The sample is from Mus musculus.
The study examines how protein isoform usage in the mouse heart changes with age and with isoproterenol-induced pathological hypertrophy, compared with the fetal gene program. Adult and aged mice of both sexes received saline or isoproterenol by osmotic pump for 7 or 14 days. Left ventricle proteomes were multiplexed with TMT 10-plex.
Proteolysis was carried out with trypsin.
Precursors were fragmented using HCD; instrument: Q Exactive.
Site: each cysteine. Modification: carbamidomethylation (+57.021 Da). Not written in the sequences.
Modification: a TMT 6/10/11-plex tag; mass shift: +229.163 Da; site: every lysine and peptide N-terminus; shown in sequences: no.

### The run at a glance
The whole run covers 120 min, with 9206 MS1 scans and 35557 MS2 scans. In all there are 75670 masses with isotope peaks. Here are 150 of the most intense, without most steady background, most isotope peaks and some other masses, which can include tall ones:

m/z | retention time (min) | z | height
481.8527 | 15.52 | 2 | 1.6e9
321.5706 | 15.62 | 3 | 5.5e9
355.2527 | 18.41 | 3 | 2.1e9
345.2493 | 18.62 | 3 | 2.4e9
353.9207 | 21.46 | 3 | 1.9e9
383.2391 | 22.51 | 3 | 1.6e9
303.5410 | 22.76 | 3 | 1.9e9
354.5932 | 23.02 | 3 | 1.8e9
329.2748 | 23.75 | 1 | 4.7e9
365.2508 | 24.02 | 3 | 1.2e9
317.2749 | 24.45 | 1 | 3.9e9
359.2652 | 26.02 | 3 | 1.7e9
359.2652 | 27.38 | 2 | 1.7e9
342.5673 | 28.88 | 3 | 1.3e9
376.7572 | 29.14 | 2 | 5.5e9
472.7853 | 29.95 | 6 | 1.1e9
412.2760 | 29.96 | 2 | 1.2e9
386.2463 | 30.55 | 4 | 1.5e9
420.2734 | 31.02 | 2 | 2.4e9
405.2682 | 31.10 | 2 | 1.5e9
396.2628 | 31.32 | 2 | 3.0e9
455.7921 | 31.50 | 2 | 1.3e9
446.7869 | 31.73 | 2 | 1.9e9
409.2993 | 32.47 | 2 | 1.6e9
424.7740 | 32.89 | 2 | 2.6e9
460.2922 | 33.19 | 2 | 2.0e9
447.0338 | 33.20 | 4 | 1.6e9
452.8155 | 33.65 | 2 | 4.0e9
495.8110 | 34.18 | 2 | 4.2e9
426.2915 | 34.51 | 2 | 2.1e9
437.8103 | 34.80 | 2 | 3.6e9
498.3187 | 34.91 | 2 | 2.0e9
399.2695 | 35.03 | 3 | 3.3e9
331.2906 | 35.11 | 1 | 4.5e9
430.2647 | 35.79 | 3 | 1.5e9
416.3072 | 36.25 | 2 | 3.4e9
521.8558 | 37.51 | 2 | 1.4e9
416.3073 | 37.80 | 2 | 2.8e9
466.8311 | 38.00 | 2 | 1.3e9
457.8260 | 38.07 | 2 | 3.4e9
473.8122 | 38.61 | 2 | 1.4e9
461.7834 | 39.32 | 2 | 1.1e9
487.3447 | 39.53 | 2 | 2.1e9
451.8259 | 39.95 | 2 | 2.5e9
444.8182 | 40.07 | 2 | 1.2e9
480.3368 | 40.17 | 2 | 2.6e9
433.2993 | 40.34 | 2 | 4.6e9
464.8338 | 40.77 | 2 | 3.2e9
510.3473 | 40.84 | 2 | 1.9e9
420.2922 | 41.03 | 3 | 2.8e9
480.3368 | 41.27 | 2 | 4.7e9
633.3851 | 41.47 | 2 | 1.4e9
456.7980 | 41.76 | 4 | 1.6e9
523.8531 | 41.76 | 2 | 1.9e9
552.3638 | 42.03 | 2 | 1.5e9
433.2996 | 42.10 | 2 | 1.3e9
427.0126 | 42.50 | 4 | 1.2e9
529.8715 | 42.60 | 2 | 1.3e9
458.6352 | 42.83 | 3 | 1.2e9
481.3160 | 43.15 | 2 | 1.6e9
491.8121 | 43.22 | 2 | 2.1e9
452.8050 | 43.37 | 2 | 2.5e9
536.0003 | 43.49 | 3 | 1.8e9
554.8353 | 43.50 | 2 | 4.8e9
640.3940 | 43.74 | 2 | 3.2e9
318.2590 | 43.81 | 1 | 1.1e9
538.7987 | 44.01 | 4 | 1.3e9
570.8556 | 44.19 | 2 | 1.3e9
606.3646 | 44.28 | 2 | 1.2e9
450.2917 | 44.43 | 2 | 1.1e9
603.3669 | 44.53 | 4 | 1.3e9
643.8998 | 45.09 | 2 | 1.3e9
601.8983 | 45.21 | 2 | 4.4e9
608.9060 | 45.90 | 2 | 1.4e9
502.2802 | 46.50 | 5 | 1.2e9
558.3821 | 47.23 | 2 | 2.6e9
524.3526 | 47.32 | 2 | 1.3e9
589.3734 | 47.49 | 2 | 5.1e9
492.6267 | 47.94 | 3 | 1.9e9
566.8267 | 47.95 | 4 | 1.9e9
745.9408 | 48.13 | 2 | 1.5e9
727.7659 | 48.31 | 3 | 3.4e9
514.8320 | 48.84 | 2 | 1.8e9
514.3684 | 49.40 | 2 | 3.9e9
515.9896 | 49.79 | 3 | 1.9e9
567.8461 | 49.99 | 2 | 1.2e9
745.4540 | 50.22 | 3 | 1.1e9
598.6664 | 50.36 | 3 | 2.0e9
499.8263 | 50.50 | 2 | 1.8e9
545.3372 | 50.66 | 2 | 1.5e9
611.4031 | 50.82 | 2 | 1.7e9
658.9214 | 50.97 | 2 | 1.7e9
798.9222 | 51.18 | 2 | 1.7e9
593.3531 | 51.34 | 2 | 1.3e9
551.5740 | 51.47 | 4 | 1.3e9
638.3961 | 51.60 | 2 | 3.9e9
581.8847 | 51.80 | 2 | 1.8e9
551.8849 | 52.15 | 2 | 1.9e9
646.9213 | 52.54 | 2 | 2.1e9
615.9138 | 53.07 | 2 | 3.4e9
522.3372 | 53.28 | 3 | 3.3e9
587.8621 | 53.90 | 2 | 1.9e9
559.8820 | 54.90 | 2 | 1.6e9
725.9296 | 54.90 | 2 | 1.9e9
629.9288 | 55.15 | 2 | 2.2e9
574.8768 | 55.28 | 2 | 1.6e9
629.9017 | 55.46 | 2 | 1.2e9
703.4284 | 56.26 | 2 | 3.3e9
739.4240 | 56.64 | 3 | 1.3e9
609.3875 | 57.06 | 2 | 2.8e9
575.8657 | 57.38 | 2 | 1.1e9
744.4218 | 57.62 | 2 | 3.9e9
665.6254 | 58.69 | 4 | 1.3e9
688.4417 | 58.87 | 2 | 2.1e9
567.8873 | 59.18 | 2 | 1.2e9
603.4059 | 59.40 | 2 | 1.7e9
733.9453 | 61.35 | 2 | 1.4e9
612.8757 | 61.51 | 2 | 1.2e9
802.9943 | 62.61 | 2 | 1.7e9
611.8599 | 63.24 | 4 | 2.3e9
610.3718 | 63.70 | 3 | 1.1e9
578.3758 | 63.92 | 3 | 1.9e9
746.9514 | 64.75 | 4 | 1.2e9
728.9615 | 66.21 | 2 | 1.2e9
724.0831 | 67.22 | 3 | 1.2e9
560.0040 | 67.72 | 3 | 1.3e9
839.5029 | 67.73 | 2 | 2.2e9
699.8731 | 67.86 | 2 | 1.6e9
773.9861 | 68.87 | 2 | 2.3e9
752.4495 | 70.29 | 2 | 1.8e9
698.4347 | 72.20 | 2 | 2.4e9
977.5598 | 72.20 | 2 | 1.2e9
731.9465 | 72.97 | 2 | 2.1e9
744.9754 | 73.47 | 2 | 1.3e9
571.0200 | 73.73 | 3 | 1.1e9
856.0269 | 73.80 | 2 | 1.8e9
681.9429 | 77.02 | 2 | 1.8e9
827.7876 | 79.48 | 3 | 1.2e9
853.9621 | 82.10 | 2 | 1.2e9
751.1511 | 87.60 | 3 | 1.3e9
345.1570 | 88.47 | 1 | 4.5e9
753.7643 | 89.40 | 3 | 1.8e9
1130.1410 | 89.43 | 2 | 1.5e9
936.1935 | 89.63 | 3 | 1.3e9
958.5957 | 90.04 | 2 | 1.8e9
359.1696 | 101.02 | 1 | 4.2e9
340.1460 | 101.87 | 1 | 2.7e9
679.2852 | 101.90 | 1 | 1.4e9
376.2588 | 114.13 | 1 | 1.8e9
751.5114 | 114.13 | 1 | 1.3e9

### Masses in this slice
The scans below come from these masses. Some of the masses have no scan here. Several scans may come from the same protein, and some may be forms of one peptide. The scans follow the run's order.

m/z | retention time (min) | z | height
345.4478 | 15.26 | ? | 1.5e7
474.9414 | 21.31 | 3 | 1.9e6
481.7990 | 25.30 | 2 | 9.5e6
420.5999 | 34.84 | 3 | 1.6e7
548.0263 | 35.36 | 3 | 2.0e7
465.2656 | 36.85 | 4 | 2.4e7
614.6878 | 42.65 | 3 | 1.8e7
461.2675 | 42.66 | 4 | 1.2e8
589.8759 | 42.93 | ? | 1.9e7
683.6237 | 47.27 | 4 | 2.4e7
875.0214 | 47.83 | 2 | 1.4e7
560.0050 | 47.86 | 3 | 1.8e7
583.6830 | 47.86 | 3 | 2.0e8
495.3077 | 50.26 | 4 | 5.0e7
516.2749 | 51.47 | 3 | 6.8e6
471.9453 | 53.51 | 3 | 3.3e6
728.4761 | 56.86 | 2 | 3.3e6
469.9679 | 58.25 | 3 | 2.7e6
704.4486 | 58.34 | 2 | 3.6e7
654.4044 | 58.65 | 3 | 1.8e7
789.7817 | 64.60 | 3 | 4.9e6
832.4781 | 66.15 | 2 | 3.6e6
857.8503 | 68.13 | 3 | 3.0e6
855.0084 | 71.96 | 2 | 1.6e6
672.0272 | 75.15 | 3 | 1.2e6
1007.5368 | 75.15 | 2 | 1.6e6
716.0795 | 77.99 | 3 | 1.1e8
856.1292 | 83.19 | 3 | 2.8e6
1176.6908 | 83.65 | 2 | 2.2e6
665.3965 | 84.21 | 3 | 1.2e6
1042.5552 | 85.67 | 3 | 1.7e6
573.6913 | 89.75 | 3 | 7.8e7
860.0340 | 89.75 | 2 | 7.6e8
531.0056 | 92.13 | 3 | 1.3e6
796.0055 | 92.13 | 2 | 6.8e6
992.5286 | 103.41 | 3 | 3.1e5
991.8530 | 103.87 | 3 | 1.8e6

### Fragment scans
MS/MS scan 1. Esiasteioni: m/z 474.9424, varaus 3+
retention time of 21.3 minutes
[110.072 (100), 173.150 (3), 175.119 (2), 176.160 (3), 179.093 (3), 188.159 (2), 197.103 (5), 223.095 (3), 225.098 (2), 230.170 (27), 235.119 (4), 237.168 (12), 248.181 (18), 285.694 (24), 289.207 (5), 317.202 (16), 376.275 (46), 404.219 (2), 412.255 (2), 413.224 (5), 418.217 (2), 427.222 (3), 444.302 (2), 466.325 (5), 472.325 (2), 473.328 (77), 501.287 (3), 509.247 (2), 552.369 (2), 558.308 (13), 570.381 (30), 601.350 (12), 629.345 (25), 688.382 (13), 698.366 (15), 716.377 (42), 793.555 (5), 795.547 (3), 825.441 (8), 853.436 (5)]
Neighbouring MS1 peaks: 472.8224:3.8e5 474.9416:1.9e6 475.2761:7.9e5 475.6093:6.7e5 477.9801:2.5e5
Peak identities: 376.275 y1 | 473.328 y2 | 237.168 y2²⁺ | 570.381 y3 | 285.694 y3²⁺ | 317.202 b1 | 501.287 b3 | 558.308 b4 | 629.345 b5 | 716.377 b6 | 853.436 b7 | 427.222 b7²⁺ | 552.369 y3-H2O | 698.366 b6-H2O | 418.217 b7-H2O²⁺ | 289.207 a1 | 601.350 a5 | 688.382 a6 | 825.441 a7 | 197.103 internal-SH-CO | 225.098 internal-SH | 235.119 internal-HP | 110.072 imm. H | 230.170 tag ion
Best candidate: SPSGASHPPK [99%]

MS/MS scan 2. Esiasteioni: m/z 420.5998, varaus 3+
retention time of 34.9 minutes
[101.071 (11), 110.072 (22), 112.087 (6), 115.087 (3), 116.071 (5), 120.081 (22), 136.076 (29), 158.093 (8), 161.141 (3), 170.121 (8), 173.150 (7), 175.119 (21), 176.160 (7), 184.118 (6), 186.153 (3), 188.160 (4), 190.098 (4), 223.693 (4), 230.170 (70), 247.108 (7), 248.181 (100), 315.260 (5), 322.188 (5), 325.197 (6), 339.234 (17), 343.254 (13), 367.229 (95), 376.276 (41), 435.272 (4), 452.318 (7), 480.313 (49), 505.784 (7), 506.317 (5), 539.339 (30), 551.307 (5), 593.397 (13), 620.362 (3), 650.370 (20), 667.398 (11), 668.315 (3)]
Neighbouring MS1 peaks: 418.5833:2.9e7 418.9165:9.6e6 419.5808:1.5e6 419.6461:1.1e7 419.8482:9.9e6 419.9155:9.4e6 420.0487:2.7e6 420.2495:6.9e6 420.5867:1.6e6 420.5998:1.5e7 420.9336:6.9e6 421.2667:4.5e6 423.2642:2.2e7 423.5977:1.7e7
Peak identities: 175.119 y1 | 367.229 b1 | 184.118 b1²⁺ | 480.313 b2 | 593.397 b3 | 158.093 y1-NH3 | 339.234 a1 | 452.318 a2 | 110.072 imm. H | 112.087 imm. R-NH3 | 230.170 tag ion
Best candidate: HLLHLLER [80%] or other [20%]

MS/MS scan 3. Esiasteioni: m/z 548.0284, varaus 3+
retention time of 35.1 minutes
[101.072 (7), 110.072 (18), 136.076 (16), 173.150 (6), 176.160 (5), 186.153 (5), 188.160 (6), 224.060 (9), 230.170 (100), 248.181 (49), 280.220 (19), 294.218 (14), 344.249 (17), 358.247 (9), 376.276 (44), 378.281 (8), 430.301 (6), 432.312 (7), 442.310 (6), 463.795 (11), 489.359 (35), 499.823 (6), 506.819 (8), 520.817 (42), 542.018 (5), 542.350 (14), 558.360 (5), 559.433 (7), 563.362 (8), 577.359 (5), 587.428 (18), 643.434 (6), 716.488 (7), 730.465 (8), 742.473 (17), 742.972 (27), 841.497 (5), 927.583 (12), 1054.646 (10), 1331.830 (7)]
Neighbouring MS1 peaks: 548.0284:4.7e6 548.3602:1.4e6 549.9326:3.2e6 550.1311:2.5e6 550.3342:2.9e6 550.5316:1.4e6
Peak identities: 376.276 y1 | 489.359 y2 | 716.488 y4 | 927.583 y6 | 587.428 b1 | 294.218 b1²⁺ | 358.247 b2²⁺ | 463.795 b4²⁺ | 520.817 b5²⁺ | 577.359 b6²⁺ | 559.433 a1 | 542.018 precursor-H2O³⁺ | 542.350 precursor-NH3³⁺ | 101.072 imm. Q | 230.170 tag ion
Best candidate: KQPNNILK [99%]

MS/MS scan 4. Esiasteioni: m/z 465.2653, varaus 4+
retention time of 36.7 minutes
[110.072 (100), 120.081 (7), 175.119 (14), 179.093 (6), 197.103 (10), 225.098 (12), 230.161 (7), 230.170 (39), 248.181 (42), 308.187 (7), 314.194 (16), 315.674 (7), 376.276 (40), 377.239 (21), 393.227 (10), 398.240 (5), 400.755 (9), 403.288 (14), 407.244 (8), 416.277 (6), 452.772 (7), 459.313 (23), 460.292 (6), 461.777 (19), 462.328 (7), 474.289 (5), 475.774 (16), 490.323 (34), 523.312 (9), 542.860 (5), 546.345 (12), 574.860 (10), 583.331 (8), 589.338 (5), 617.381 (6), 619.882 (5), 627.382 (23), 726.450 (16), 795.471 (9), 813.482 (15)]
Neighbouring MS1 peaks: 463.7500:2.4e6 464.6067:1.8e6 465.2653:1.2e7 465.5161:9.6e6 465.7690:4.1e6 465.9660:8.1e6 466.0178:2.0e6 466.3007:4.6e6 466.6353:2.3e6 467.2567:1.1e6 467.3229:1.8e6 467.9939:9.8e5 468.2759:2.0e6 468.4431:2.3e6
Peak identities: 376.276 y1 | 523.312 y2 | 377.239 b1 | 490.323 b2 | 627.382 b3 | 314.194 b3²⁺ | 726.450 b4 | 813.482 b5 | 407.244 b5²⁺ | 475.774 b6²⁺ | 589.338 b8²⁺ | 393.227 b8³⁺ | 459.313 y2-CH4SO | 546.345 y3-CH4SO | 617.381 y4-CH4SO | 795.471 b5-H2O | 398.240 b5-H2O²⁺ | 462.328 a2 | 197.103 internal-SH-CO | 225.098 internal-SH | 110.072 imm. H | 120.081 imm. F | 230.170 tag ion
Best candidate: FIHVSHLNASM(+15.99)K [99%]

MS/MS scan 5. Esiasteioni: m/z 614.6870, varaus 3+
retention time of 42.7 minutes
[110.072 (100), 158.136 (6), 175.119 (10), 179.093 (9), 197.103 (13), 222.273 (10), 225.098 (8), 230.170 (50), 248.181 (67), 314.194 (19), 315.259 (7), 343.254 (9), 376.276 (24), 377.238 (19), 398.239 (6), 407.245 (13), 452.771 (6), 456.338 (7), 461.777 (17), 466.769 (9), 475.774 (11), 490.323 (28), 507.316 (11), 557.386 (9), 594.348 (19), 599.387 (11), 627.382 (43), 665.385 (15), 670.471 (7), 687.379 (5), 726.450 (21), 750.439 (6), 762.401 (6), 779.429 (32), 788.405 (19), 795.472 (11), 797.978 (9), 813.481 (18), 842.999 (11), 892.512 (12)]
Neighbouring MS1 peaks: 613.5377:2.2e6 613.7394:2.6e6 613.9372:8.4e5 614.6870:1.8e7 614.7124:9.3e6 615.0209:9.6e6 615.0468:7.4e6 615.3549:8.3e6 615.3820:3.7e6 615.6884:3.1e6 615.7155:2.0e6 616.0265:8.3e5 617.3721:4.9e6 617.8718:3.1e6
Relative to scan 4, the neutral mass is about 15.99 Da lighter. Recurring here: scan 4's b2, b3, b3²⁺, b4, b5, b5²⁺, b6²⁺ and y1. Moved by the same mass: that scan's y2 to 507.316.
Peak identities: 376.276 y1 | 507.316 y2 | 594.348 y3 | 665.385 y4 | 779.429 y5 | 892.512 y6 | 377.238 b1 | 490.323 b2 | 627.382 b3 | 314.194 b3²⁺ | 726.450 b4 | 813.481 b5 | 407.245 b5²⁺ | 475.774 b6²⁺ | 762.401 y5-NH3 | 795.472 b5-H2O | 398.239 b5-H2O²⁺ | 466.769 b6-H2O²⁺ | 599.387 a3 | 197.103 internal-SH-CO | 225.098 internal-SH | 110.072 imm. H | 230.170 tag ion
Best candidate: FIHVSHLNASMK [99%]

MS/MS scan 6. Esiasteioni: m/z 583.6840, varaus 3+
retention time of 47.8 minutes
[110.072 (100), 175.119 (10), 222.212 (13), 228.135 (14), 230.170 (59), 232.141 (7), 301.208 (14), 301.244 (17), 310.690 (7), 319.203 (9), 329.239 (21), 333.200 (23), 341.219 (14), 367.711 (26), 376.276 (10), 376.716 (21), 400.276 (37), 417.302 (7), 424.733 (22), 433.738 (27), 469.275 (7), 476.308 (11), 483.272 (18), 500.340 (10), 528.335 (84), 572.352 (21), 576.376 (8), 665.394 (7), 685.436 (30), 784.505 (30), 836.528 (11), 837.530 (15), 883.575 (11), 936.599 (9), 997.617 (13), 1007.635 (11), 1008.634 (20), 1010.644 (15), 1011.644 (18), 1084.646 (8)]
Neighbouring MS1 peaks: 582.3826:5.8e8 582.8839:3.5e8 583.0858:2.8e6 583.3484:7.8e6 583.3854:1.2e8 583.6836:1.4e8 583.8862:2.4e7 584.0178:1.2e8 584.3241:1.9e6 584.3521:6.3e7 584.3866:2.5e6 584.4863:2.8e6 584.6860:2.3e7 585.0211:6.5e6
Peak identities: 175.119 y1 | 232.141 y2 | 572.352 y5 | 685.436 y6 | 784.505 y7 | 883.575 y8 | 997.617 y9 | 1084.646 y10 | 301.208 b1 | 400.276 b2 | 528.335 b3 | 665.394 b4 | 333.200 b4²⁺ | 376.716 b5²⁺ | 433.738 b6²⁺ | 483.272 b7²⁺ | 367.711 b5-H2O²⁺ | 424.733 b6-H2O²⁺ | 500.340 a3 | 228.135 internal-VQ | 341.219 internal-INL | 110.072 imm. H | 230.170 tag ion
Best candidate: AVQHSNVVINLIGR [99%]

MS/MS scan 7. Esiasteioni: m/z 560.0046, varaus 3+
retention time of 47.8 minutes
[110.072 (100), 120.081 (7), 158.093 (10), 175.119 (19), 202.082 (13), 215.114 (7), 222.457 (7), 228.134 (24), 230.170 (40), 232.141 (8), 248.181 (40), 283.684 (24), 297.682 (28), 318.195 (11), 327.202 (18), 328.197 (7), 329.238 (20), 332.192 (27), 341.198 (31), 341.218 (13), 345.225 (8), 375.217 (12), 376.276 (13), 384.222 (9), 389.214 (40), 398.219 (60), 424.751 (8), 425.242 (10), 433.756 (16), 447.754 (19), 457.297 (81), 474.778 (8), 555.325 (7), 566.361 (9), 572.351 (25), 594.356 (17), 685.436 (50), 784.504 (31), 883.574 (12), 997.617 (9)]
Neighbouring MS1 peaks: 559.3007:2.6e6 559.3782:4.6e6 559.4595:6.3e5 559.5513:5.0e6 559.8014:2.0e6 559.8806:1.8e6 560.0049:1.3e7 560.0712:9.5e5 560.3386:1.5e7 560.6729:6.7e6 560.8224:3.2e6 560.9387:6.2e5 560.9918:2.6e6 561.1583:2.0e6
Relative to scan 6, this peptide measures about 71.04 Da lighter. The two peak together, so the shorter may have broken off the longer in the ion source. Shared peaks include that scan's y1, y2, y5, y6, y7, y8 and y9. Shifted by that mass, divided by the ion's charge: scan 6's b2 to 329.238 (b1 here), b3 to 457.297 (b2 here), b4 to 594.356 (b3 here), b4²⁺ to 297.682 (b3²⁺ here), b5²⁺ to 341.198 (b4²⁺ here).
Peak identities: 175.119 y1 | 232.141 y2 | 345.225 y3 | 572.351 y5 | 685.436 y6 | 784.504 y7 | 883.574 y8 | 997.617 y9 | 329.238 b1 | 457.297 b2 | 594.356 b3 | 297.682 b3²⁺ | 341.198 b4²⁺ | 398.219 b5²⁺ | 447.754 b6²⁺ | 158.093 y1-NH3 | 215.114 y2-NH3 | 328.197 y3-NH3 | 555.325 y5-NH3 | 332.192 b4-H2O²⁺ | 389.214 b5-H2O²⁺ | 566.361 a3 | 202.082 internal-SN | 228.134 internal-IN | 327.202 internal-VIN | 341.218 internal-INL | 110.072 imm. H | 230.170 tag ion
Best candidate: VQHSNVVINLIGR [99%]

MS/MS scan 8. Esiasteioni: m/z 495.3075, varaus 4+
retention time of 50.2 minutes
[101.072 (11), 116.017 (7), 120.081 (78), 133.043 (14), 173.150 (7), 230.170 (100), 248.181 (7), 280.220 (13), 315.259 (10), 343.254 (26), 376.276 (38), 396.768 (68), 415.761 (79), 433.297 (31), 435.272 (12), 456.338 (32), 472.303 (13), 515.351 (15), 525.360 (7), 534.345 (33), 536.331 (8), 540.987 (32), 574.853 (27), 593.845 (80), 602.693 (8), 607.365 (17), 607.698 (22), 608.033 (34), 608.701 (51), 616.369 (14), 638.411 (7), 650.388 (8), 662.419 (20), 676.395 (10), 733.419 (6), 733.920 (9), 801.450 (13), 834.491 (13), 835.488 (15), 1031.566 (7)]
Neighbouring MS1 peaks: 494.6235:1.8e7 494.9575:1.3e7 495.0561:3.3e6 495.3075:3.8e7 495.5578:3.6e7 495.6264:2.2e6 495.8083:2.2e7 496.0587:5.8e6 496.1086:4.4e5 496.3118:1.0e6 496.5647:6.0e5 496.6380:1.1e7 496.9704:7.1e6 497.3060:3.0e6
Peak identities: 376.276 y1 | 396.768 y4²⁺ | 574.853 y7²⁺ | 415.761 b3²⁺ | 472.303 b4²⁺ | 536.331 b5²⁺ | 593.845 b6²⁺ | 650.388 b7²⁺ | 515.351 y2-NH3 | 662.419 y3-NH3 | 101.072 imm. Q | 120.081 imm. F | 230.170 tag ion
Best candidate: KQDLQDLFRK [99%]

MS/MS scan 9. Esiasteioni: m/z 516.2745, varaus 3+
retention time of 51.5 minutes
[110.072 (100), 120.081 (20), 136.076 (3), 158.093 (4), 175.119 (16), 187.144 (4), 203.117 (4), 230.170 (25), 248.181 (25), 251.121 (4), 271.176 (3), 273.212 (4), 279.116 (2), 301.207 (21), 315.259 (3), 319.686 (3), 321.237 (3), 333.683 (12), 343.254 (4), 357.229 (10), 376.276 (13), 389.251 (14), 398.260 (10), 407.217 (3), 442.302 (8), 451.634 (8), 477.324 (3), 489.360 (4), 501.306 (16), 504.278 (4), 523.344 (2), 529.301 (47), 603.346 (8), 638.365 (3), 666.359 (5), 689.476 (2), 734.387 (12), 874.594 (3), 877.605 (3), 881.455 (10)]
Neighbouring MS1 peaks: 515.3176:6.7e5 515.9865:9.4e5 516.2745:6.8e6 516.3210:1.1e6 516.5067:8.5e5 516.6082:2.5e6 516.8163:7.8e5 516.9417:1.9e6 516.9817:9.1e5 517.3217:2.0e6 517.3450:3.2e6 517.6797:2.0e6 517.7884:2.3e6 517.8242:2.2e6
Peak identities: 175.119 y1 | 389.251 y3 | 504.278 y4 | 603.346 y5 | 734.387 y6 | 881.455 y7 | 301.207 b1 | 398.260 b2 | 529.301 b3 | 666.359 b4 | 333.683 b4²⁺ | 407.217 b5²⁺ | 158.093 y1-NH3 | 271.176 y2-NH3 | 273.212 a1 | 501.306 a3 | 638.365 a4 | 251.121 internal-FM-CO | 279.116 internal-FM | 110.072 imm. H | 120.081 imm. F | 230.170 tag ion
Best candidate: APMHFMVDTLR [99%]

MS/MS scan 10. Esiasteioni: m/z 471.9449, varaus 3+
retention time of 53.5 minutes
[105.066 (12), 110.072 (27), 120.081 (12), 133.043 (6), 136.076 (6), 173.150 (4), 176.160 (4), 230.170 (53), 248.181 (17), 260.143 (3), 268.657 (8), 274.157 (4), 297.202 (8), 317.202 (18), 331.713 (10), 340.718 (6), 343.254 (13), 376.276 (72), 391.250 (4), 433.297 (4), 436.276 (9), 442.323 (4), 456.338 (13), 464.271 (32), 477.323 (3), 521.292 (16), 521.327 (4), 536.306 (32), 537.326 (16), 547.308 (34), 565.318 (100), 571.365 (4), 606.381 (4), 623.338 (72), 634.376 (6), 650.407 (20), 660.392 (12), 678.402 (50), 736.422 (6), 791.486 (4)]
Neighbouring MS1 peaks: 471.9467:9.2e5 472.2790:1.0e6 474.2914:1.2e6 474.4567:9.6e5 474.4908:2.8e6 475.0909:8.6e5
Peak identities: 376.276 y1 | 536.306 y2 | 268.657 y2²⁺ | 623.338 y3 | 736.422 y4 | 317.202 b1 | 464.271 b2 | 565.318 b3 | 678.402 b4 | 791.486 b5 | 260.143 y2-NH3²⁺ | 547.308 b3-H2O | 660.392 b4-H2O | 436.276 a2 | 537.326 a3 | 650.407 a4 | 120.081 imm. F | 133.043 imm. C(cam) | 230.170 tag ion
Best candidate: SFTLISCK [99%]

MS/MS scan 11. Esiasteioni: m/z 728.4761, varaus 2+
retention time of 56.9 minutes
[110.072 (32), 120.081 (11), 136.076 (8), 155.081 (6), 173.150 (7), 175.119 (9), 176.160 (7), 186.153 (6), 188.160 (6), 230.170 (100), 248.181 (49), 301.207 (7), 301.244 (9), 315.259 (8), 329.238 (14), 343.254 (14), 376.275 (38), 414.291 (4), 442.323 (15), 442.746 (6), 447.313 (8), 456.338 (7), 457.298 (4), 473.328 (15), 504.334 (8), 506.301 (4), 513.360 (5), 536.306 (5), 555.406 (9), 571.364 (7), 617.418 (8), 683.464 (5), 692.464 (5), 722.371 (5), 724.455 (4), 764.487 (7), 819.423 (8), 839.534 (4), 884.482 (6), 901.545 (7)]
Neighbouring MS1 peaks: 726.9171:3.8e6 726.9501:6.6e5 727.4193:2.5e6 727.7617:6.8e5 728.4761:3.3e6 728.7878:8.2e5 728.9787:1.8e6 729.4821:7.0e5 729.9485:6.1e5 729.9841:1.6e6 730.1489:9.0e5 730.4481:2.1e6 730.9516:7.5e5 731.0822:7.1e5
Peak identities: 376.275 y1 | 504.334 y2 | 617.418 y3 | 764.487 y4 | 901.545 y5 | 329.238 b1 | 442.323 b2 | 555.406 b3 | 692.464 b4 | 839.534 b5 | 301.244 a1 | 110.072 imm. H | 120.081 imm. F | 230.170 tag ion
Best candidate: VLLHFIQK [99%]

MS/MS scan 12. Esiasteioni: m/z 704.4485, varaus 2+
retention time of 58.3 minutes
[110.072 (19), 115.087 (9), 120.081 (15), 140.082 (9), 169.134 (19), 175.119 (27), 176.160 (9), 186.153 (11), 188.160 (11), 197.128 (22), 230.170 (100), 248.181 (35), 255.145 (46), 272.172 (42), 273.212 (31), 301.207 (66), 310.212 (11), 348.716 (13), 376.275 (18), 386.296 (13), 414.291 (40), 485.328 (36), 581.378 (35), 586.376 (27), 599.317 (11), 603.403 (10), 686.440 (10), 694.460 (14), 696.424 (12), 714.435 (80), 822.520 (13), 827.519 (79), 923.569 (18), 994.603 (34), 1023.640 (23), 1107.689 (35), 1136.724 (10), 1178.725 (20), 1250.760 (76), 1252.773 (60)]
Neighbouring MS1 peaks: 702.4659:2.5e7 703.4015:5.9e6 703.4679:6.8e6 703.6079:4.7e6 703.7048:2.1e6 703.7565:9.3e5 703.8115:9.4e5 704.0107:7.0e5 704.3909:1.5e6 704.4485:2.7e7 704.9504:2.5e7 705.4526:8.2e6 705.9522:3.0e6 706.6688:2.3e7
Peak identities: 175.119 y1 | 272.172 y2 | 581.378 y5 | 694.460 y6 | 822.520 y7 | 923.569 y8 | 994.603 y9 | 1107.689 y10 | 301.207 b1 | 414.291 b2 | 485.328 b3 | 586.376 b4 | 714.435 b5 | 827.519 b6 | 1023.640 b8 | 1136.724 b9 | 255.145 y2-NH3 | 696.424 b5-H2O | 273.212 a1 | 386.296 a2 | 686.440 a5 | 169.134 internal-PV-CO | 197.128 internal-PV | 310.212 internal-LPV | 230.170 tag ion
Best candidate: ALATQLPVIPR [99%]

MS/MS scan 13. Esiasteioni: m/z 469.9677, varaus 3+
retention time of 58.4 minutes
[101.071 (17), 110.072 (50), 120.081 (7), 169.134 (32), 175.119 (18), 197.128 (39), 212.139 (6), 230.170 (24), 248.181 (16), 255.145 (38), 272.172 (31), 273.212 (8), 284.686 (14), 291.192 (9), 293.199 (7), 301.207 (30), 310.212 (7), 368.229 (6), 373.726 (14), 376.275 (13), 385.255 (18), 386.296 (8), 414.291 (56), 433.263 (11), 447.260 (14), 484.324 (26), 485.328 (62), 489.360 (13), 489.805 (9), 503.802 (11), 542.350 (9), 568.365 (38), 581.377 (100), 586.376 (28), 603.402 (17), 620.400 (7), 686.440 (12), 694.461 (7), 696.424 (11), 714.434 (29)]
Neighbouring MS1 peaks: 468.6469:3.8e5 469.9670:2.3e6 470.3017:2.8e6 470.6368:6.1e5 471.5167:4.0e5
The same neutral mass as scan 12, in a different charge state and at about the same time. The peaks in common include that scan's b2, b3, b4, b5, y1, y2, y5 and y6.
Peak identities: 175.119 y1 | 272.172 y2 | 385.255 y3 | 484.324 y4 | 581.377 y5 | 291.192 y5²⁺ | 694.461 y6 | 301.207 b1 | 414.291 b2 | 485.328 b3 | 586.376 b4 | 714.434 b5 | 255.145 y2-NH3 | 368.229 y3-NH3 | 568.365 b4-H2O | 696.424 b5-H2O | 273.212 a1 | 386.296 a2 | 686.440 a5 | 169.134 internal-PV-CO | 197.128 internal-PV | 310.212 internal-LPV | 101.071 imm. Q | 230.170 tag ion
Best candidate: ALATQLPVIPR [99%]

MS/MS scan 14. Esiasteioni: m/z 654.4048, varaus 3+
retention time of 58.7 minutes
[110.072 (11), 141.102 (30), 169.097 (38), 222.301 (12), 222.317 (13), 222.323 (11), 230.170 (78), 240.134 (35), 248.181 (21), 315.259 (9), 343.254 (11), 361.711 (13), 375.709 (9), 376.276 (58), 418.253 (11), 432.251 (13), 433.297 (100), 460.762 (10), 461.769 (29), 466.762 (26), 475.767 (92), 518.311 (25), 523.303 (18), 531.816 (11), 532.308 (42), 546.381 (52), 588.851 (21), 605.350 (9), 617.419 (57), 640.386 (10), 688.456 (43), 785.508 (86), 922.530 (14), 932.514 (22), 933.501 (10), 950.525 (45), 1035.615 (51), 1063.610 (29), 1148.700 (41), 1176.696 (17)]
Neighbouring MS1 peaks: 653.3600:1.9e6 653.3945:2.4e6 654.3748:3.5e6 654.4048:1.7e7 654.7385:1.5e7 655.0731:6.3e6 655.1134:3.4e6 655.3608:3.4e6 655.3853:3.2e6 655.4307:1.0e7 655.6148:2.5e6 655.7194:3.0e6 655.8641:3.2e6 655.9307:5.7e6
Peak identities: 376.276 y1 | 433.297 y2 | 546.381 y3 | 617.419 y4 | 688.456 y5 | 785.508 y6 | 375.709 b4²⁺ | 432.251 b5²⁺ | 950.525 b6 | 475.767 b6²⁺ | 1063.610 b7 | 532.308 b7²⁺ | 1176.696 b8 | 588.851 b8²⁺ | 932.514 b6-H2O | 933.501 b6-NH3 | 466.762 b6-H2O²⁺ | 523.303 b7-H2O²⁺ | 922.530 a6 | 1035.615 a7 | 1148.700 a8 | 141.102 internal-PA-CO | 169.097 internal-PA | 240.134 internal-PAA | 230.170 tag ion
Best candidate: RYNSLSILPAALGK [99%]

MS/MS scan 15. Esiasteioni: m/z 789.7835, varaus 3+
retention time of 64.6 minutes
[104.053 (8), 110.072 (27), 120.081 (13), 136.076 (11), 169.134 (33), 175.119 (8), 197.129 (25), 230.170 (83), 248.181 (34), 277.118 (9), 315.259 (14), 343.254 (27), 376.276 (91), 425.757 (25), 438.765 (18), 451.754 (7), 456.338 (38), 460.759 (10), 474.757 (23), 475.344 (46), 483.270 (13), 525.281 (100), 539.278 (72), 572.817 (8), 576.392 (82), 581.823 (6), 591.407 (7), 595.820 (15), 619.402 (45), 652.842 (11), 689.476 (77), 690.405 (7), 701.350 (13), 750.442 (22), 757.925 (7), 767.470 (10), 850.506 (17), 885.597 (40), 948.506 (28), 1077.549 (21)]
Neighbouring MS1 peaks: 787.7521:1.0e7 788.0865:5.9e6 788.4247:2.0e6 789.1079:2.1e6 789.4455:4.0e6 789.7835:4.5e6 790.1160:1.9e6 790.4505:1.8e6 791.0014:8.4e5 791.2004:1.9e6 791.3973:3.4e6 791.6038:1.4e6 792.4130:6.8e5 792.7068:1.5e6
Peak identities: none made
Best candidate: no peptide assigned

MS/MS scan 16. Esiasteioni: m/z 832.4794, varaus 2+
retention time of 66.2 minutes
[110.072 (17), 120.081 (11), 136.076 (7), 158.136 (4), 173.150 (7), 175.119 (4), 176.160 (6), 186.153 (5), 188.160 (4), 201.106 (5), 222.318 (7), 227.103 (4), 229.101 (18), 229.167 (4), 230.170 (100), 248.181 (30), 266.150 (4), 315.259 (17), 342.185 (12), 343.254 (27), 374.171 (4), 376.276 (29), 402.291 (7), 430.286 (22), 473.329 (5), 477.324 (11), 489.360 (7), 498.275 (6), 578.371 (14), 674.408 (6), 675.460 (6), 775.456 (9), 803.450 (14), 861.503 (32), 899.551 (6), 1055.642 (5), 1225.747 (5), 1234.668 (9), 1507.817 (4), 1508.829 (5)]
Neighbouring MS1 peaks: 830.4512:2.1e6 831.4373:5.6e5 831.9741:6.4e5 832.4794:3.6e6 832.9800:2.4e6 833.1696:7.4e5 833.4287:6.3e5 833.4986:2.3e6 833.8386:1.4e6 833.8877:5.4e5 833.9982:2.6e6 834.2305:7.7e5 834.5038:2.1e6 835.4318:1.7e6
Peak identities: 376.276 y1 | 477.324 y2 | 578.371 y3 | 861.503 y5 | 1234.668 y8 | 343.254 b1 | 430.286 b2 | 674.408 b4 | 803.450 b5 | 315.259 a1 | 402.291 a2 | 775.456 a5 | 227.103 internal-EP | 374.171 internal-PFE | 120.081 imm. F | 230.170 tag ion
Best candidate: LSPFEPWTTK [99%]

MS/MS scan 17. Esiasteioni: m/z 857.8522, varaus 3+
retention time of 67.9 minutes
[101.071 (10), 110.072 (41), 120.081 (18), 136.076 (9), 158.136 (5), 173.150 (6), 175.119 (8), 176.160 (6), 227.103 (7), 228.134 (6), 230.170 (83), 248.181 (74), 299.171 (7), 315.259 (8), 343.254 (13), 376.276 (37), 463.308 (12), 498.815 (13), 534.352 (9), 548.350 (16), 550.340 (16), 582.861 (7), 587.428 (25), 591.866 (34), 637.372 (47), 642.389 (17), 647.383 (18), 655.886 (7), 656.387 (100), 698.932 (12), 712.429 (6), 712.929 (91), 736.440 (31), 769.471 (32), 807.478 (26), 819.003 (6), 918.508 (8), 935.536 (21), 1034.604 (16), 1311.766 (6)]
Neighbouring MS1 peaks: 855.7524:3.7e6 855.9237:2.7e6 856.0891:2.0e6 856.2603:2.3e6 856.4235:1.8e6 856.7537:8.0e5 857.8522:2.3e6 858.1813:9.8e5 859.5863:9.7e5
Peak identities: 376.276 y1 | 463.308 y2 | 550.340 y3 | 637.372 y4 | 736.440 y5 | 807.478 y6 | 935.536 y7 | 1034.604 y8 | 587.428 b1 | 498.815 b6²⁺ | 548.350 b7²⁺ | 591.866 b8²⁺ | 1311.766 b9 | 656.387 b9²⁺ | 712.929 b10²⁺ | 769.471 b11²⁺ | 819.003 b12²⁺ | 918.508 y7-NH3 | 582.861 b8-H2O²⁺ | 647.383 b9-H2O²⁺ | 228.134 internal-VQ | 299.171 internal-VQA | 101.071 imm. Q | 230.170 tag ion
Best candidate: KPAGPSVSELIVQAVSSSK [99%]

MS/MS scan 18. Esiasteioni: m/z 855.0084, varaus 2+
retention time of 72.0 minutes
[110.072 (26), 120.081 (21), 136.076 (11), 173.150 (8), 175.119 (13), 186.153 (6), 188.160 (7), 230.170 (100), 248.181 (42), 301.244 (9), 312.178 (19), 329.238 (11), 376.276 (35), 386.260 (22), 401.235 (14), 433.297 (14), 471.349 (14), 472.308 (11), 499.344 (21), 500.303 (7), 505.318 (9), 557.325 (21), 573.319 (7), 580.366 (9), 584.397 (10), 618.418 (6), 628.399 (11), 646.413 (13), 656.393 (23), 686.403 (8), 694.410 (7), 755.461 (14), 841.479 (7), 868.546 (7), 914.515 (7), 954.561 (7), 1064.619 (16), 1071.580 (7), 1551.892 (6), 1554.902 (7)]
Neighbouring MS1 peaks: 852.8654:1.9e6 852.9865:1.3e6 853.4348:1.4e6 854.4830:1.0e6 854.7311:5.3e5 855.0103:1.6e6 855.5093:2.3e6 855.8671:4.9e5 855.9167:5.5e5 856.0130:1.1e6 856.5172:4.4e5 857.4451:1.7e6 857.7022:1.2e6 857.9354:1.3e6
Peak identities: 376.276 y1 | 433.297 y2 | 580.366 y3 | 694.410 y4 | 841.479 y5 | 954.561 y6 | 401.235 b2 | 500.303 b3 | 557.325 b4 | 656.393 b5 | 755.461 b6 | 868.546 b7 | 472.308 a3 | 628.399 a5 | 120.081 imm. F | 230.170 tag ion
Best candidate: GNVGVVLFNFGK [99%]

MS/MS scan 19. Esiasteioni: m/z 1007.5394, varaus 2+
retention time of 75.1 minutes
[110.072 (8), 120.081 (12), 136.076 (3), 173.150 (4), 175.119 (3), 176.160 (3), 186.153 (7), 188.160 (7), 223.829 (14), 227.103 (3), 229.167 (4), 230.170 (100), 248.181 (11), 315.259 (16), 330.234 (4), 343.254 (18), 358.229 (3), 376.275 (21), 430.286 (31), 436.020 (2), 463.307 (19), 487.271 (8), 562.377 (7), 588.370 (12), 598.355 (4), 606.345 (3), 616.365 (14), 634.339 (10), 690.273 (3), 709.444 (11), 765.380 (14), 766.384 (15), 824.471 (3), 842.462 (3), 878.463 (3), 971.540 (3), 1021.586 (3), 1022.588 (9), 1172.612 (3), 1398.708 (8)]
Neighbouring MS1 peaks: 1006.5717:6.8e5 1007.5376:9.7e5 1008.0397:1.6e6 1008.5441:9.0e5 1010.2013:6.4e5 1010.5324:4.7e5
Peak identities: 376.275 y1 | 463.307 y2 | 562.377 y3 | 709.444 y4 | 824.471 y5 | 971.540 y6 | 1172.612 y8 | 1398.708 y10 | 343.254 b1 | 430.286 b2 | 616.365 b3 | 842.462 b5 | 598.355 b3-H2O | 315.259 a1 | 588.370 a3 | 227.103 internal-PE | 690.273 internal-PENSFD | 120.081 imm. F | 230.170 tag ion
Best candidate: ISWPENSFDFVSK [99%]

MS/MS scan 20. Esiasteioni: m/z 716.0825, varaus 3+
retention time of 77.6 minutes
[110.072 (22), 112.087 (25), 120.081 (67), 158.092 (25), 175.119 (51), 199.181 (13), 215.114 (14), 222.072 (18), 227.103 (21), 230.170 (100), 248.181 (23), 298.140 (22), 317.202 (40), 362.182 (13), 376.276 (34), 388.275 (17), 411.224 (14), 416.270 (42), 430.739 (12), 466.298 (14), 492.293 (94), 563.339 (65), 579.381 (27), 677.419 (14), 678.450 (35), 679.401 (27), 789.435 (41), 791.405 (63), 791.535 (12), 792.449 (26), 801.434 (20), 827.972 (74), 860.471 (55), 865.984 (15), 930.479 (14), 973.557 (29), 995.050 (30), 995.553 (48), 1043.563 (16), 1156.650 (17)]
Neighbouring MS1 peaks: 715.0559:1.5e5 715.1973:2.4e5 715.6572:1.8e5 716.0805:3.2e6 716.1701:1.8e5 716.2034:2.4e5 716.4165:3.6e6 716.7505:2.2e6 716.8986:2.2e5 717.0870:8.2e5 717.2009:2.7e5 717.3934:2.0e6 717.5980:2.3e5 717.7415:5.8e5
Peak identities: 175.119 y1 | 492.293 y4 | 791.405 y7 | 679.401 y12²⁺ | 792.449 y14²⁺ | 865.984 y15²⁺ | 317.202 b1 | 416.270 b2 | 563.339 b3 | 789.435 b5 | 860.471 b6 | 973.557 b7 | 827.972 b13²⁺ | 158.092 y1-NH3 | 215.114 y2-NH3 | 362.182 y3-NH3 | 930.479 y8-NH3 | 1043.563 y9-NH3 | 1156.650 y10-NH3 | 388.275 a2 | 227.103 internal-PE | 298.140 internal-PEA | 411.224 internal-PEAI | 112.087 imm. R-NH3 | 120.081 imm. F | 230.170 tag ion
Best candidate: SVFPEAIIIRPSDIFGR [99%]

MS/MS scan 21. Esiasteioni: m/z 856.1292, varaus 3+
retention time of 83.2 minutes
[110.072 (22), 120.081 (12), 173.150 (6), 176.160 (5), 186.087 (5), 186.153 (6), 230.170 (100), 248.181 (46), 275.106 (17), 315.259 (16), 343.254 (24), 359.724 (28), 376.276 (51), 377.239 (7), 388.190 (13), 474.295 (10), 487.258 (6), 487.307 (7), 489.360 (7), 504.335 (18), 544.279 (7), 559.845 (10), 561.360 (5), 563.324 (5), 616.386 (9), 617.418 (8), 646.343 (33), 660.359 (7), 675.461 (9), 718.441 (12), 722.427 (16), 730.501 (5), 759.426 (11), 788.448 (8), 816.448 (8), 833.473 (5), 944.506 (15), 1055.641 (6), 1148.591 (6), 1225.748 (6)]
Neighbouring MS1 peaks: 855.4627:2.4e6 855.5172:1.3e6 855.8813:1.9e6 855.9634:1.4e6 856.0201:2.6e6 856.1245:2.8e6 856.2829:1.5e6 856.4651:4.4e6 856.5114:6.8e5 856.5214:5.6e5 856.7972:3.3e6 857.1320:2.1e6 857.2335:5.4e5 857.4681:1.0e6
Peak identities: 376.276 y1 | 718.441 y4 | 359.724 y4²⁺ | 833.473 y5 | 1148.591 y7 | 343.254 b1 | 474.295 b2 | 646.343 b4 | 759.426 b5 | 816.448 b6 | 944.506 b7 | 315.259 a1 | 788.448 a6 | 120.081 imm. F | 230.170 tag ion
Best candidate: LMGDLGQLTFLEWDARDK [99%]

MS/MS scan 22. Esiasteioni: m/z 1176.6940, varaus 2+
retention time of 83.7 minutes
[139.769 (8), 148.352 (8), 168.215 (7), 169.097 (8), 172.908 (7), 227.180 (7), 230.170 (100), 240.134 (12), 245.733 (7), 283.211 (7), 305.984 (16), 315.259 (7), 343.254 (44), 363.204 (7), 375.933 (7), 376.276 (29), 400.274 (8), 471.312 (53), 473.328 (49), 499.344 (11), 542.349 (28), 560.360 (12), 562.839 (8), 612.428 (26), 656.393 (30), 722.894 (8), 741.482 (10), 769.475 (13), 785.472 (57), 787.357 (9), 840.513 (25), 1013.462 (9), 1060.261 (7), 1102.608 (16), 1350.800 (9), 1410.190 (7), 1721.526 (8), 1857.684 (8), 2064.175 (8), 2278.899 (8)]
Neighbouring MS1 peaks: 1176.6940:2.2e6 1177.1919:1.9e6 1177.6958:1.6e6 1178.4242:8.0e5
Peak identities: 376.276 y1 | 473.328 y2 | 560.360 y3 | 785.472 y6 | 343.254 b1 | 471.312 b2 | 542.349 b3 | 656.393 b4 | 769.475 b5 | 840.513 b6 | 1102.608 b8 | 315.259 a1 | 741.482 a5 | 169.097 internal-PA | 240.134 internal-PAA | 230.170 tag ion
Best candidate: LQANLAFDPAALLPGASPK [99%]

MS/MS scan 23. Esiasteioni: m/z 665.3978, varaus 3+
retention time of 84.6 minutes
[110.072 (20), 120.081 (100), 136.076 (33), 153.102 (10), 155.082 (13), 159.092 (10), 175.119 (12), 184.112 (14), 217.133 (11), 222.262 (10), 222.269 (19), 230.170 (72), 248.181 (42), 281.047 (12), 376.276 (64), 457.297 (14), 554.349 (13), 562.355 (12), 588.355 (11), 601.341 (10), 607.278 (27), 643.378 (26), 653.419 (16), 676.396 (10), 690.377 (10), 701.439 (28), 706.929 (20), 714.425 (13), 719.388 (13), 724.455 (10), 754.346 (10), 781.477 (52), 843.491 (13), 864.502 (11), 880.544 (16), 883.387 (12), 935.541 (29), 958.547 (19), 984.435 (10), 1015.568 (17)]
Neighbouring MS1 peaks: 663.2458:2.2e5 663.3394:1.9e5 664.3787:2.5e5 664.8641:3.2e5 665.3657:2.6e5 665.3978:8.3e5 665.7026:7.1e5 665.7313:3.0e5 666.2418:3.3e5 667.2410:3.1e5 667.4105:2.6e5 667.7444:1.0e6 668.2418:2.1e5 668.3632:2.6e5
Peak identities: 175.119 y1 | 601.341 y5 | 714.425 y6 | 958.547 y8 | 1015.568 y9 | 554.349 b3 | 653.419 b4 | 724.455 b5 | 781.477 b6 | 880.544 b7 | 120.081 imm. F | 230.170 tag ion
Best candidate: PQVVAGVVGPFLQGLQR [99%]

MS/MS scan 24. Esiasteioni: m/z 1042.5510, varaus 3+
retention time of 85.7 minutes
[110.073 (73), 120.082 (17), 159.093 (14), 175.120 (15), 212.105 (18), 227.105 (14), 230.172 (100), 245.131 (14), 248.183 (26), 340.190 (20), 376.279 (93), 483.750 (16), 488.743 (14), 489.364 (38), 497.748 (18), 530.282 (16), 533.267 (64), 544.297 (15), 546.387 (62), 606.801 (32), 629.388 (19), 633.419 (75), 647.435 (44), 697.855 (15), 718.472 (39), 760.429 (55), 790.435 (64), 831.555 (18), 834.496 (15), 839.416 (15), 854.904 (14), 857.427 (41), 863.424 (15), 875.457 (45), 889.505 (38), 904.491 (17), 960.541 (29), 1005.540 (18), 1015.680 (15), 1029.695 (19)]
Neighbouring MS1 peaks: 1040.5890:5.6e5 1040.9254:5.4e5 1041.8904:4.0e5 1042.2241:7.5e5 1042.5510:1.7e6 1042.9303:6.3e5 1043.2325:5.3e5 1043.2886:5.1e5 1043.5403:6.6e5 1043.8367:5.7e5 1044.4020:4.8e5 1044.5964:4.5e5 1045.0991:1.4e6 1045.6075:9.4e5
Peak identities: 376.279 y1 | 489.364 y2 | 546.387 y3 | 633.419 y4 | 1029.695 y8 | 629.388 b4 | 760.429 b5 | 875.457 b6 | 230.172 tag ion
Best candidate: GTQLMN(+0.98)GTSMSSPNACGGIALVLSGLK at M+2 [90%]

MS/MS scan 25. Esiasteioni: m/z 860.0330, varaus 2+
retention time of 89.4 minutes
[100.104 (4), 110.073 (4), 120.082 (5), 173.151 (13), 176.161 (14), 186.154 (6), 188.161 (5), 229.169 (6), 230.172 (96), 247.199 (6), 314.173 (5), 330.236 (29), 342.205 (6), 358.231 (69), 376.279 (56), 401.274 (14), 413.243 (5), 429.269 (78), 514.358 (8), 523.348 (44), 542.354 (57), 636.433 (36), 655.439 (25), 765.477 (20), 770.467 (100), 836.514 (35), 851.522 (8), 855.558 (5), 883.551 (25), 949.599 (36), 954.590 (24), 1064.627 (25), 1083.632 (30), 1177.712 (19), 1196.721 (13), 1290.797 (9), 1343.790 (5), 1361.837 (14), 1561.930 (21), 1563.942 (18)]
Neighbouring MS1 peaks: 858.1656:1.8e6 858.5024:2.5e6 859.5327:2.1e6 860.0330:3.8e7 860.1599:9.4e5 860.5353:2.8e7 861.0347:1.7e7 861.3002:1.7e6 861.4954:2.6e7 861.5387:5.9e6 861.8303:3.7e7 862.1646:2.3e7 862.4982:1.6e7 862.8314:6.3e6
Peak identities: 376.279 y1 | 523.348 y2 | 636.433 y3 | 765.477 y4 | 836.514 y5 | 949.599 y6 | 1064.627 y7 | 1177.712 y8 | 1290.797 y9 | 1361.837 y10 | 358.231 b1 | 429.269 b2 | 542.354 b3 | 655.439 b4 | 770.467 b5 | 883.551 b6 | 954.590 b7 | 1083.632 b8 | 1196.721 b9 | 1343.790 b10 | 330.236 a1 | 401.274 a2 | 514.358 a3 | 855.558 a6 | 851.522 precursor-NH3²⁺ | 314.173 internal-IAE | 342.205 internal-LLD | 413.243 internal-ALLD | 120.082 imm. F | 230.172 tag ion
Best candidate: QALLDIAELFK [90%]

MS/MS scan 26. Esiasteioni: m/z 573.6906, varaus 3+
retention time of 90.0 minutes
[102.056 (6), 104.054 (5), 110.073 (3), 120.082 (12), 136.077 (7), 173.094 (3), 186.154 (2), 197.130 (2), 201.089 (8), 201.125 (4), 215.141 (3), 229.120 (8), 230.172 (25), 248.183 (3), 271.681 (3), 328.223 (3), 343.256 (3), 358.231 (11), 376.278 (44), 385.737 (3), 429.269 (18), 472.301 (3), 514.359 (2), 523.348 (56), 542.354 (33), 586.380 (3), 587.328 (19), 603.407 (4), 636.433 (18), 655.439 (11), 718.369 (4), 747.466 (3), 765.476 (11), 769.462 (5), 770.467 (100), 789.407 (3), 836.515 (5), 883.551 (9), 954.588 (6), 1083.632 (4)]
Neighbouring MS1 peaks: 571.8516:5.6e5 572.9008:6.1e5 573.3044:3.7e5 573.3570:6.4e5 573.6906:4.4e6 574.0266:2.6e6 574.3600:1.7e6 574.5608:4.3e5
The same neutral mass as scan 25, in a different charge state. Shared peaks include scan 25's b6, b7, b8, y1, y2, y3, y4 and y5.
Peak identities: 376.278 y1 | 523.348 y2 | 636.433 y3 | 765.476 y4 | 836.515 y5 | 358.231 b1 | 429.269 b2 | 542.354 b3 | 655.439 b4 | 770.467 b5 | 883.551 b6 | 954.588 b7 | 1083.632 b8 | 747.466 y4-H2O | 514.359 a3 | 173.094 internal-AE-CO | 201.089 internal-AE | 201.125 internal-LD-CO | 229.120 internal-LD | 102.056 imm. E | 120.082 imm. F | 230.172 tag ion
Best candidate: QALLDIAELFK [90%]

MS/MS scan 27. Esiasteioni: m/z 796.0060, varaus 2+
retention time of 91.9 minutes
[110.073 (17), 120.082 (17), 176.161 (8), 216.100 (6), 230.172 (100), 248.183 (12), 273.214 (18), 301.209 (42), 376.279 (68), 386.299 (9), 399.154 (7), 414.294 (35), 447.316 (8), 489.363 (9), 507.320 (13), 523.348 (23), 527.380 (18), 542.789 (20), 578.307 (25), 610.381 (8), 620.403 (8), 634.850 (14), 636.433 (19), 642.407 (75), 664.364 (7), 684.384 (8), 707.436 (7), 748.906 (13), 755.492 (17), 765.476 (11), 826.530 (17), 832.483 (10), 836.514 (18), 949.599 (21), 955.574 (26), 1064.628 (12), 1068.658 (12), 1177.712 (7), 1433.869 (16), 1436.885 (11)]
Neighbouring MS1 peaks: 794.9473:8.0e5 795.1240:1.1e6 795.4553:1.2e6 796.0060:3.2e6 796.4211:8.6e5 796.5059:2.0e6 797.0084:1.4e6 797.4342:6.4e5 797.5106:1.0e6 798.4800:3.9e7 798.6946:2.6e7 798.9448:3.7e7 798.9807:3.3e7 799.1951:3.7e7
Relative to scan 26, the neutral mass is about 128.05 Da lighter. Shared peaks include that scan's y1, y2, y3, y4 and y5. Shifted by that mass: scan 26's b2 to 301.209 (b1 here), b3 to 414.294 (b2 here), b4 to 527.380 (b3 here), b5 to 642.407 (b4 here), b6 to 755.492 (b5 here).
Peak identities: 376.279 y1 | 523.348 y2 | 636.433 y3 | 765.476 y4 | 836.514 y5 | 949.599 y6 | 1064.628 y7 | 1177.712 y8 | 301.209 b1 | 414.294 b2 | 527.380 b3 | 642.407 b4 | 755.492 b5 | 826.530 b6 | 955.574 b7 | 1068.658 b8 | 273.214 a1 | 386.299 a2 | 120.082 imm. F | 230.172 tag ion
Best candidate: ALLDIAELFK [90%]

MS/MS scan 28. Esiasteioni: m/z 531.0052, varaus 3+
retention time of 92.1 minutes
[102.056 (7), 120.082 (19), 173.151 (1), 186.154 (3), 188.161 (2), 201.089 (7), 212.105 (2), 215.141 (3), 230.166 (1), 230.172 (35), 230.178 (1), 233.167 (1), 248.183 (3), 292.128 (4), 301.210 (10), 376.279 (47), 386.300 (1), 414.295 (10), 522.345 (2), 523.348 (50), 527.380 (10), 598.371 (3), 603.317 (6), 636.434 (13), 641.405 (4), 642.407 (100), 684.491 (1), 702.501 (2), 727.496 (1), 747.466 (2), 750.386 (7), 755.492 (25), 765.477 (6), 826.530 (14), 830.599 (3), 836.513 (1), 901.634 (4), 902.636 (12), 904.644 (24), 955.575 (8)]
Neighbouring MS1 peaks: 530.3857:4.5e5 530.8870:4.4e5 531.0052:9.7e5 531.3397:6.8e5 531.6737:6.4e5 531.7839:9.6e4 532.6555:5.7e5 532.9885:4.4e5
The same neutral mass as scan 27, at another charge and at about the same time. Recurring here: that scan's b5, b6, b7, y1, y2, y3, y4 and y5.
Peak identities: 376.279 y1 | 523.348 y2 | 636.434 y3 | 765.477 y4 | 836.513 y5 | 301.210 b1 | 414.295 b2 | 527.380 b3 | 642.407 b4 | 755.492 b5 | 826.530 b6 | 955.575 b7 | 747.466 y4-H2O | 386.300 a2 | 727.496 a5 | 201.089 internal-AE | 102.056 imm. E | 120.082 imm. F | 230.172 tag ion
Best candidate: ALLDIAELFK [90%]

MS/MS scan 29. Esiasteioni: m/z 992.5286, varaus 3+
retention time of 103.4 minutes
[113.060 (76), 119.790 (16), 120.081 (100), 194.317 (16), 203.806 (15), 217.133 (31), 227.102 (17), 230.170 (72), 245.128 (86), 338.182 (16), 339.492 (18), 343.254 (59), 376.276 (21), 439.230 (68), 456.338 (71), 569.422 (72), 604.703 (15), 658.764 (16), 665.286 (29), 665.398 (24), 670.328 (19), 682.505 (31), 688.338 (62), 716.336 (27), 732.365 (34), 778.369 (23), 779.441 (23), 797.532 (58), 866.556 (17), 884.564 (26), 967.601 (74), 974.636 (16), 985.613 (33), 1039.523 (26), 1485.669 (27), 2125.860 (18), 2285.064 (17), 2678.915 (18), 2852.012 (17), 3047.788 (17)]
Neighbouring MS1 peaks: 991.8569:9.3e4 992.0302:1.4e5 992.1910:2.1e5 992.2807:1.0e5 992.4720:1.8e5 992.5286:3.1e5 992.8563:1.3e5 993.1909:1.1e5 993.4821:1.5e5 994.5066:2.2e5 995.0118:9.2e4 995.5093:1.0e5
Peak identities: 338.182 y2 | 439.230 y3 | 665.398 y5 | 779.441 y6 | 1039.523 y8 | 343.254 b1 | 456.338 b2 | 569.422 b3 | 682.505 b4 | 797.532 b5 | 884.564 b6 | 985.613 b7 | 866.556 b6-H2O | 967.601 b7-H2O | 217.133 internal-PF-CO | 245.128 internal-PF | 120.081 imm. F | 230.170 tag ion
Best candidate: LILLDSTPFFLDSNEMENILTYR at M+2 [85%] or LILLDSTPFFLDSN(+0.98)EMENILTYR at M+1 [10%]
Deamidation and a 13C precursor both add about 1 Da.

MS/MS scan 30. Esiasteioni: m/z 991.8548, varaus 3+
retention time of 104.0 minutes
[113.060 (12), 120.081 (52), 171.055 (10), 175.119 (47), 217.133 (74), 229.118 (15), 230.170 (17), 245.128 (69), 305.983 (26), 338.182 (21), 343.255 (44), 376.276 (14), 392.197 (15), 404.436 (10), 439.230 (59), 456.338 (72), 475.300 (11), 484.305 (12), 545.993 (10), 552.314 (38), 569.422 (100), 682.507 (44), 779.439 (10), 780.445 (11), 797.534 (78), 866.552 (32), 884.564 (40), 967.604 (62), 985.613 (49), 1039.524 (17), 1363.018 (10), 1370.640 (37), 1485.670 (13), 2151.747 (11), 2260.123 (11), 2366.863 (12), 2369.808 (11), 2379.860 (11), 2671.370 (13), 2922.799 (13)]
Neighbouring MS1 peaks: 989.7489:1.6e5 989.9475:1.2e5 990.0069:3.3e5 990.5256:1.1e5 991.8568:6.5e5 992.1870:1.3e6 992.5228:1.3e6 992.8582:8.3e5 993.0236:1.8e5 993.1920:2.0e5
Peak identities: 175.119 y1 | 338.182 y2 | 439.230 y3 | 552.314 y4 | 779.439 y6 | 1039.524 y8 | 343.255 b1 | 456.338 b2 | 569.422 b3 | 682.507 b4 | 797.534 b5 | 884.564 b6 | 985.613 b7 | 866.552 b6-H2O | 967.604 b7-H2O | 217.133 internal-PF-CO | 229.118 internal-LD | 245.128 internal-PF | 392.197 internal-PFF | 120.081 imm. F | 230.170 tag ion
Best candidate: LILLDSTPFFLDSNEMENILTYR [99%]

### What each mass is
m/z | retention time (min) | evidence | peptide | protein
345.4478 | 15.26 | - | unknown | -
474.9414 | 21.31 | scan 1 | SPSGASHPPK | Rcsd1
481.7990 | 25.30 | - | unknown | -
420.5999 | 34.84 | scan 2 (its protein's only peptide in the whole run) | HLLHLLER (uncertain) | Zfyve26, if the peptide is right (rests on one peptide)
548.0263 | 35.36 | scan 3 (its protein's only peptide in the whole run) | KQPNNILK | Lmod2 (rests on one peptide)
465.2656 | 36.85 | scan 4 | FIHVSHLNASM(+15.99)K | Ndufa9
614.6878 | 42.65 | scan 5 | FIHVSHLNASMK | Ndufa9
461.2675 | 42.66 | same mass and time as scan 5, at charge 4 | FIHVSHLNASMK | Ndufa9
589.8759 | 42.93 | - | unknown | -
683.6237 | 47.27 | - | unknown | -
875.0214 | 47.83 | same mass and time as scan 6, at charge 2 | AVQHSNVVINLIGR | Ndufa9
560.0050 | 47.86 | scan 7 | VQHSNVVINLIGR | Ndufa9
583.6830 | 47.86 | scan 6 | AVQHSNVVINLIGR | Ndufa9
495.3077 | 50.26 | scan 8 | KQDLQDLFRK | Cpt1b
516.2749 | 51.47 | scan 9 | APMHFMVDTLR | Serhl
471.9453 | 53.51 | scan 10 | SFTLISCK | Cpt1b
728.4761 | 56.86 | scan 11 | VLLHFIQK | Prxl2b
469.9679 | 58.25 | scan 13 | ALATQLPVIPR | Fahd2a
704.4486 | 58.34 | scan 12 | ALATQLPVIPR | Fahd2a
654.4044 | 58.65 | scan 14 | RYNSLSILPAALGK | Prxl2b
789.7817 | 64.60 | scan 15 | unknown | -
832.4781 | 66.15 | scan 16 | LSPFEPWTTK | Ndufa9
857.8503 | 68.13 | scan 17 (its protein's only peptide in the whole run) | KPAGPSVSELIVQAVSSSK | H1-1 (rests on one peptide)
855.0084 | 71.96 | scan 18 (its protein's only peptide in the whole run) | GNVGVVLFNFGK | Dut (rests on one peptide)
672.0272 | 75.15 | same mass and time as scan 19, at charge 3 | ISWPENSFDFVSK | Serhl
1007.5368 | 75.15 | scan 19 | ISWPENSFDFVSK | Serhl
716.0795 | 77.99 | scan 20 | SVFPEAIIIRPSDIFGR | Ndufa9
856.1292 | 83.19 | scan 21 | LMGDLGQLTFLEWDARDK | Ndufa9
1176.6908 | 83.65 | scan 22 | LQANLAFDPAALLPGASPK | Rcsd1
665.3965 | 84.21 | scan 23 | PQVVAGVVGPFLQGLQR | Serhl
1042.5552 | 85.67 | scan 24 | GTQLMN(+0.98)GTSMSSPNACGGIALVLSGLK at M+2 | Tpp2
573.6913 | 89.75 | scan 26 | QALLDIAELFK | Cpt1b
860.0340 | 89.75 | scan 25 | QALLDIAELFK | Cpt1b
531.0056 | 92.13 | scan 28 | ALLDIAELFK | Cpt1b
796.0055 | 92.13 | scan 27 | ALLDIAELFK | Cpt1b
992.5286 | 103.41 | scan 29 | LILLDSTPFFLDSNEMENILTYR at M+2 | Serhl
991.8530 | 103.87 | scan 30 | LILLDSTPFFLDSNEMENILTYR | Serhl

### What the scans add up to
- Scans 1 and 22: 2 peptides of CapZ-interacting protein (Rcsd1, Q3UZA1). These scans cover residues 68-77 and 89-107 of its 412 residues.
- Scans 4, 5, 6, 7, 16, 20 and 21: 6 peptides of NADH dehydrogenase [ubiquinone] 1 alpha subcomplex subunit 9, mitochondrial (Ndufa9, Q9DC69). These scans cover residues 96-113, 119-132, 164-175, 193-209 and 307-316 of its 377 residues.
- Scans 8, 10, 25, 26, 27 and 28: 4 peptides of Carnitine O-palmitoyltransferase 1, muscle isoform (Cpt1b, Q924X2). These scans cover residues 456-463, 626-635 and 756-766 of its 772 residues.
- Scans 9, 19, 23, 29 and 30: 4 peptides of Serine hydrolase-like protein (Serhl, Q9EPB5). These scans cover residues 122-144, 209-221, 256-266 and 289-305 of its 311 residues.
- Scans 11 and 14: 2 peptides of Prostamide/prostaglandin F synthase (Prxl2b, Q9DB60). These scans cover residues 107-120 and 158-165 of its 201 residues.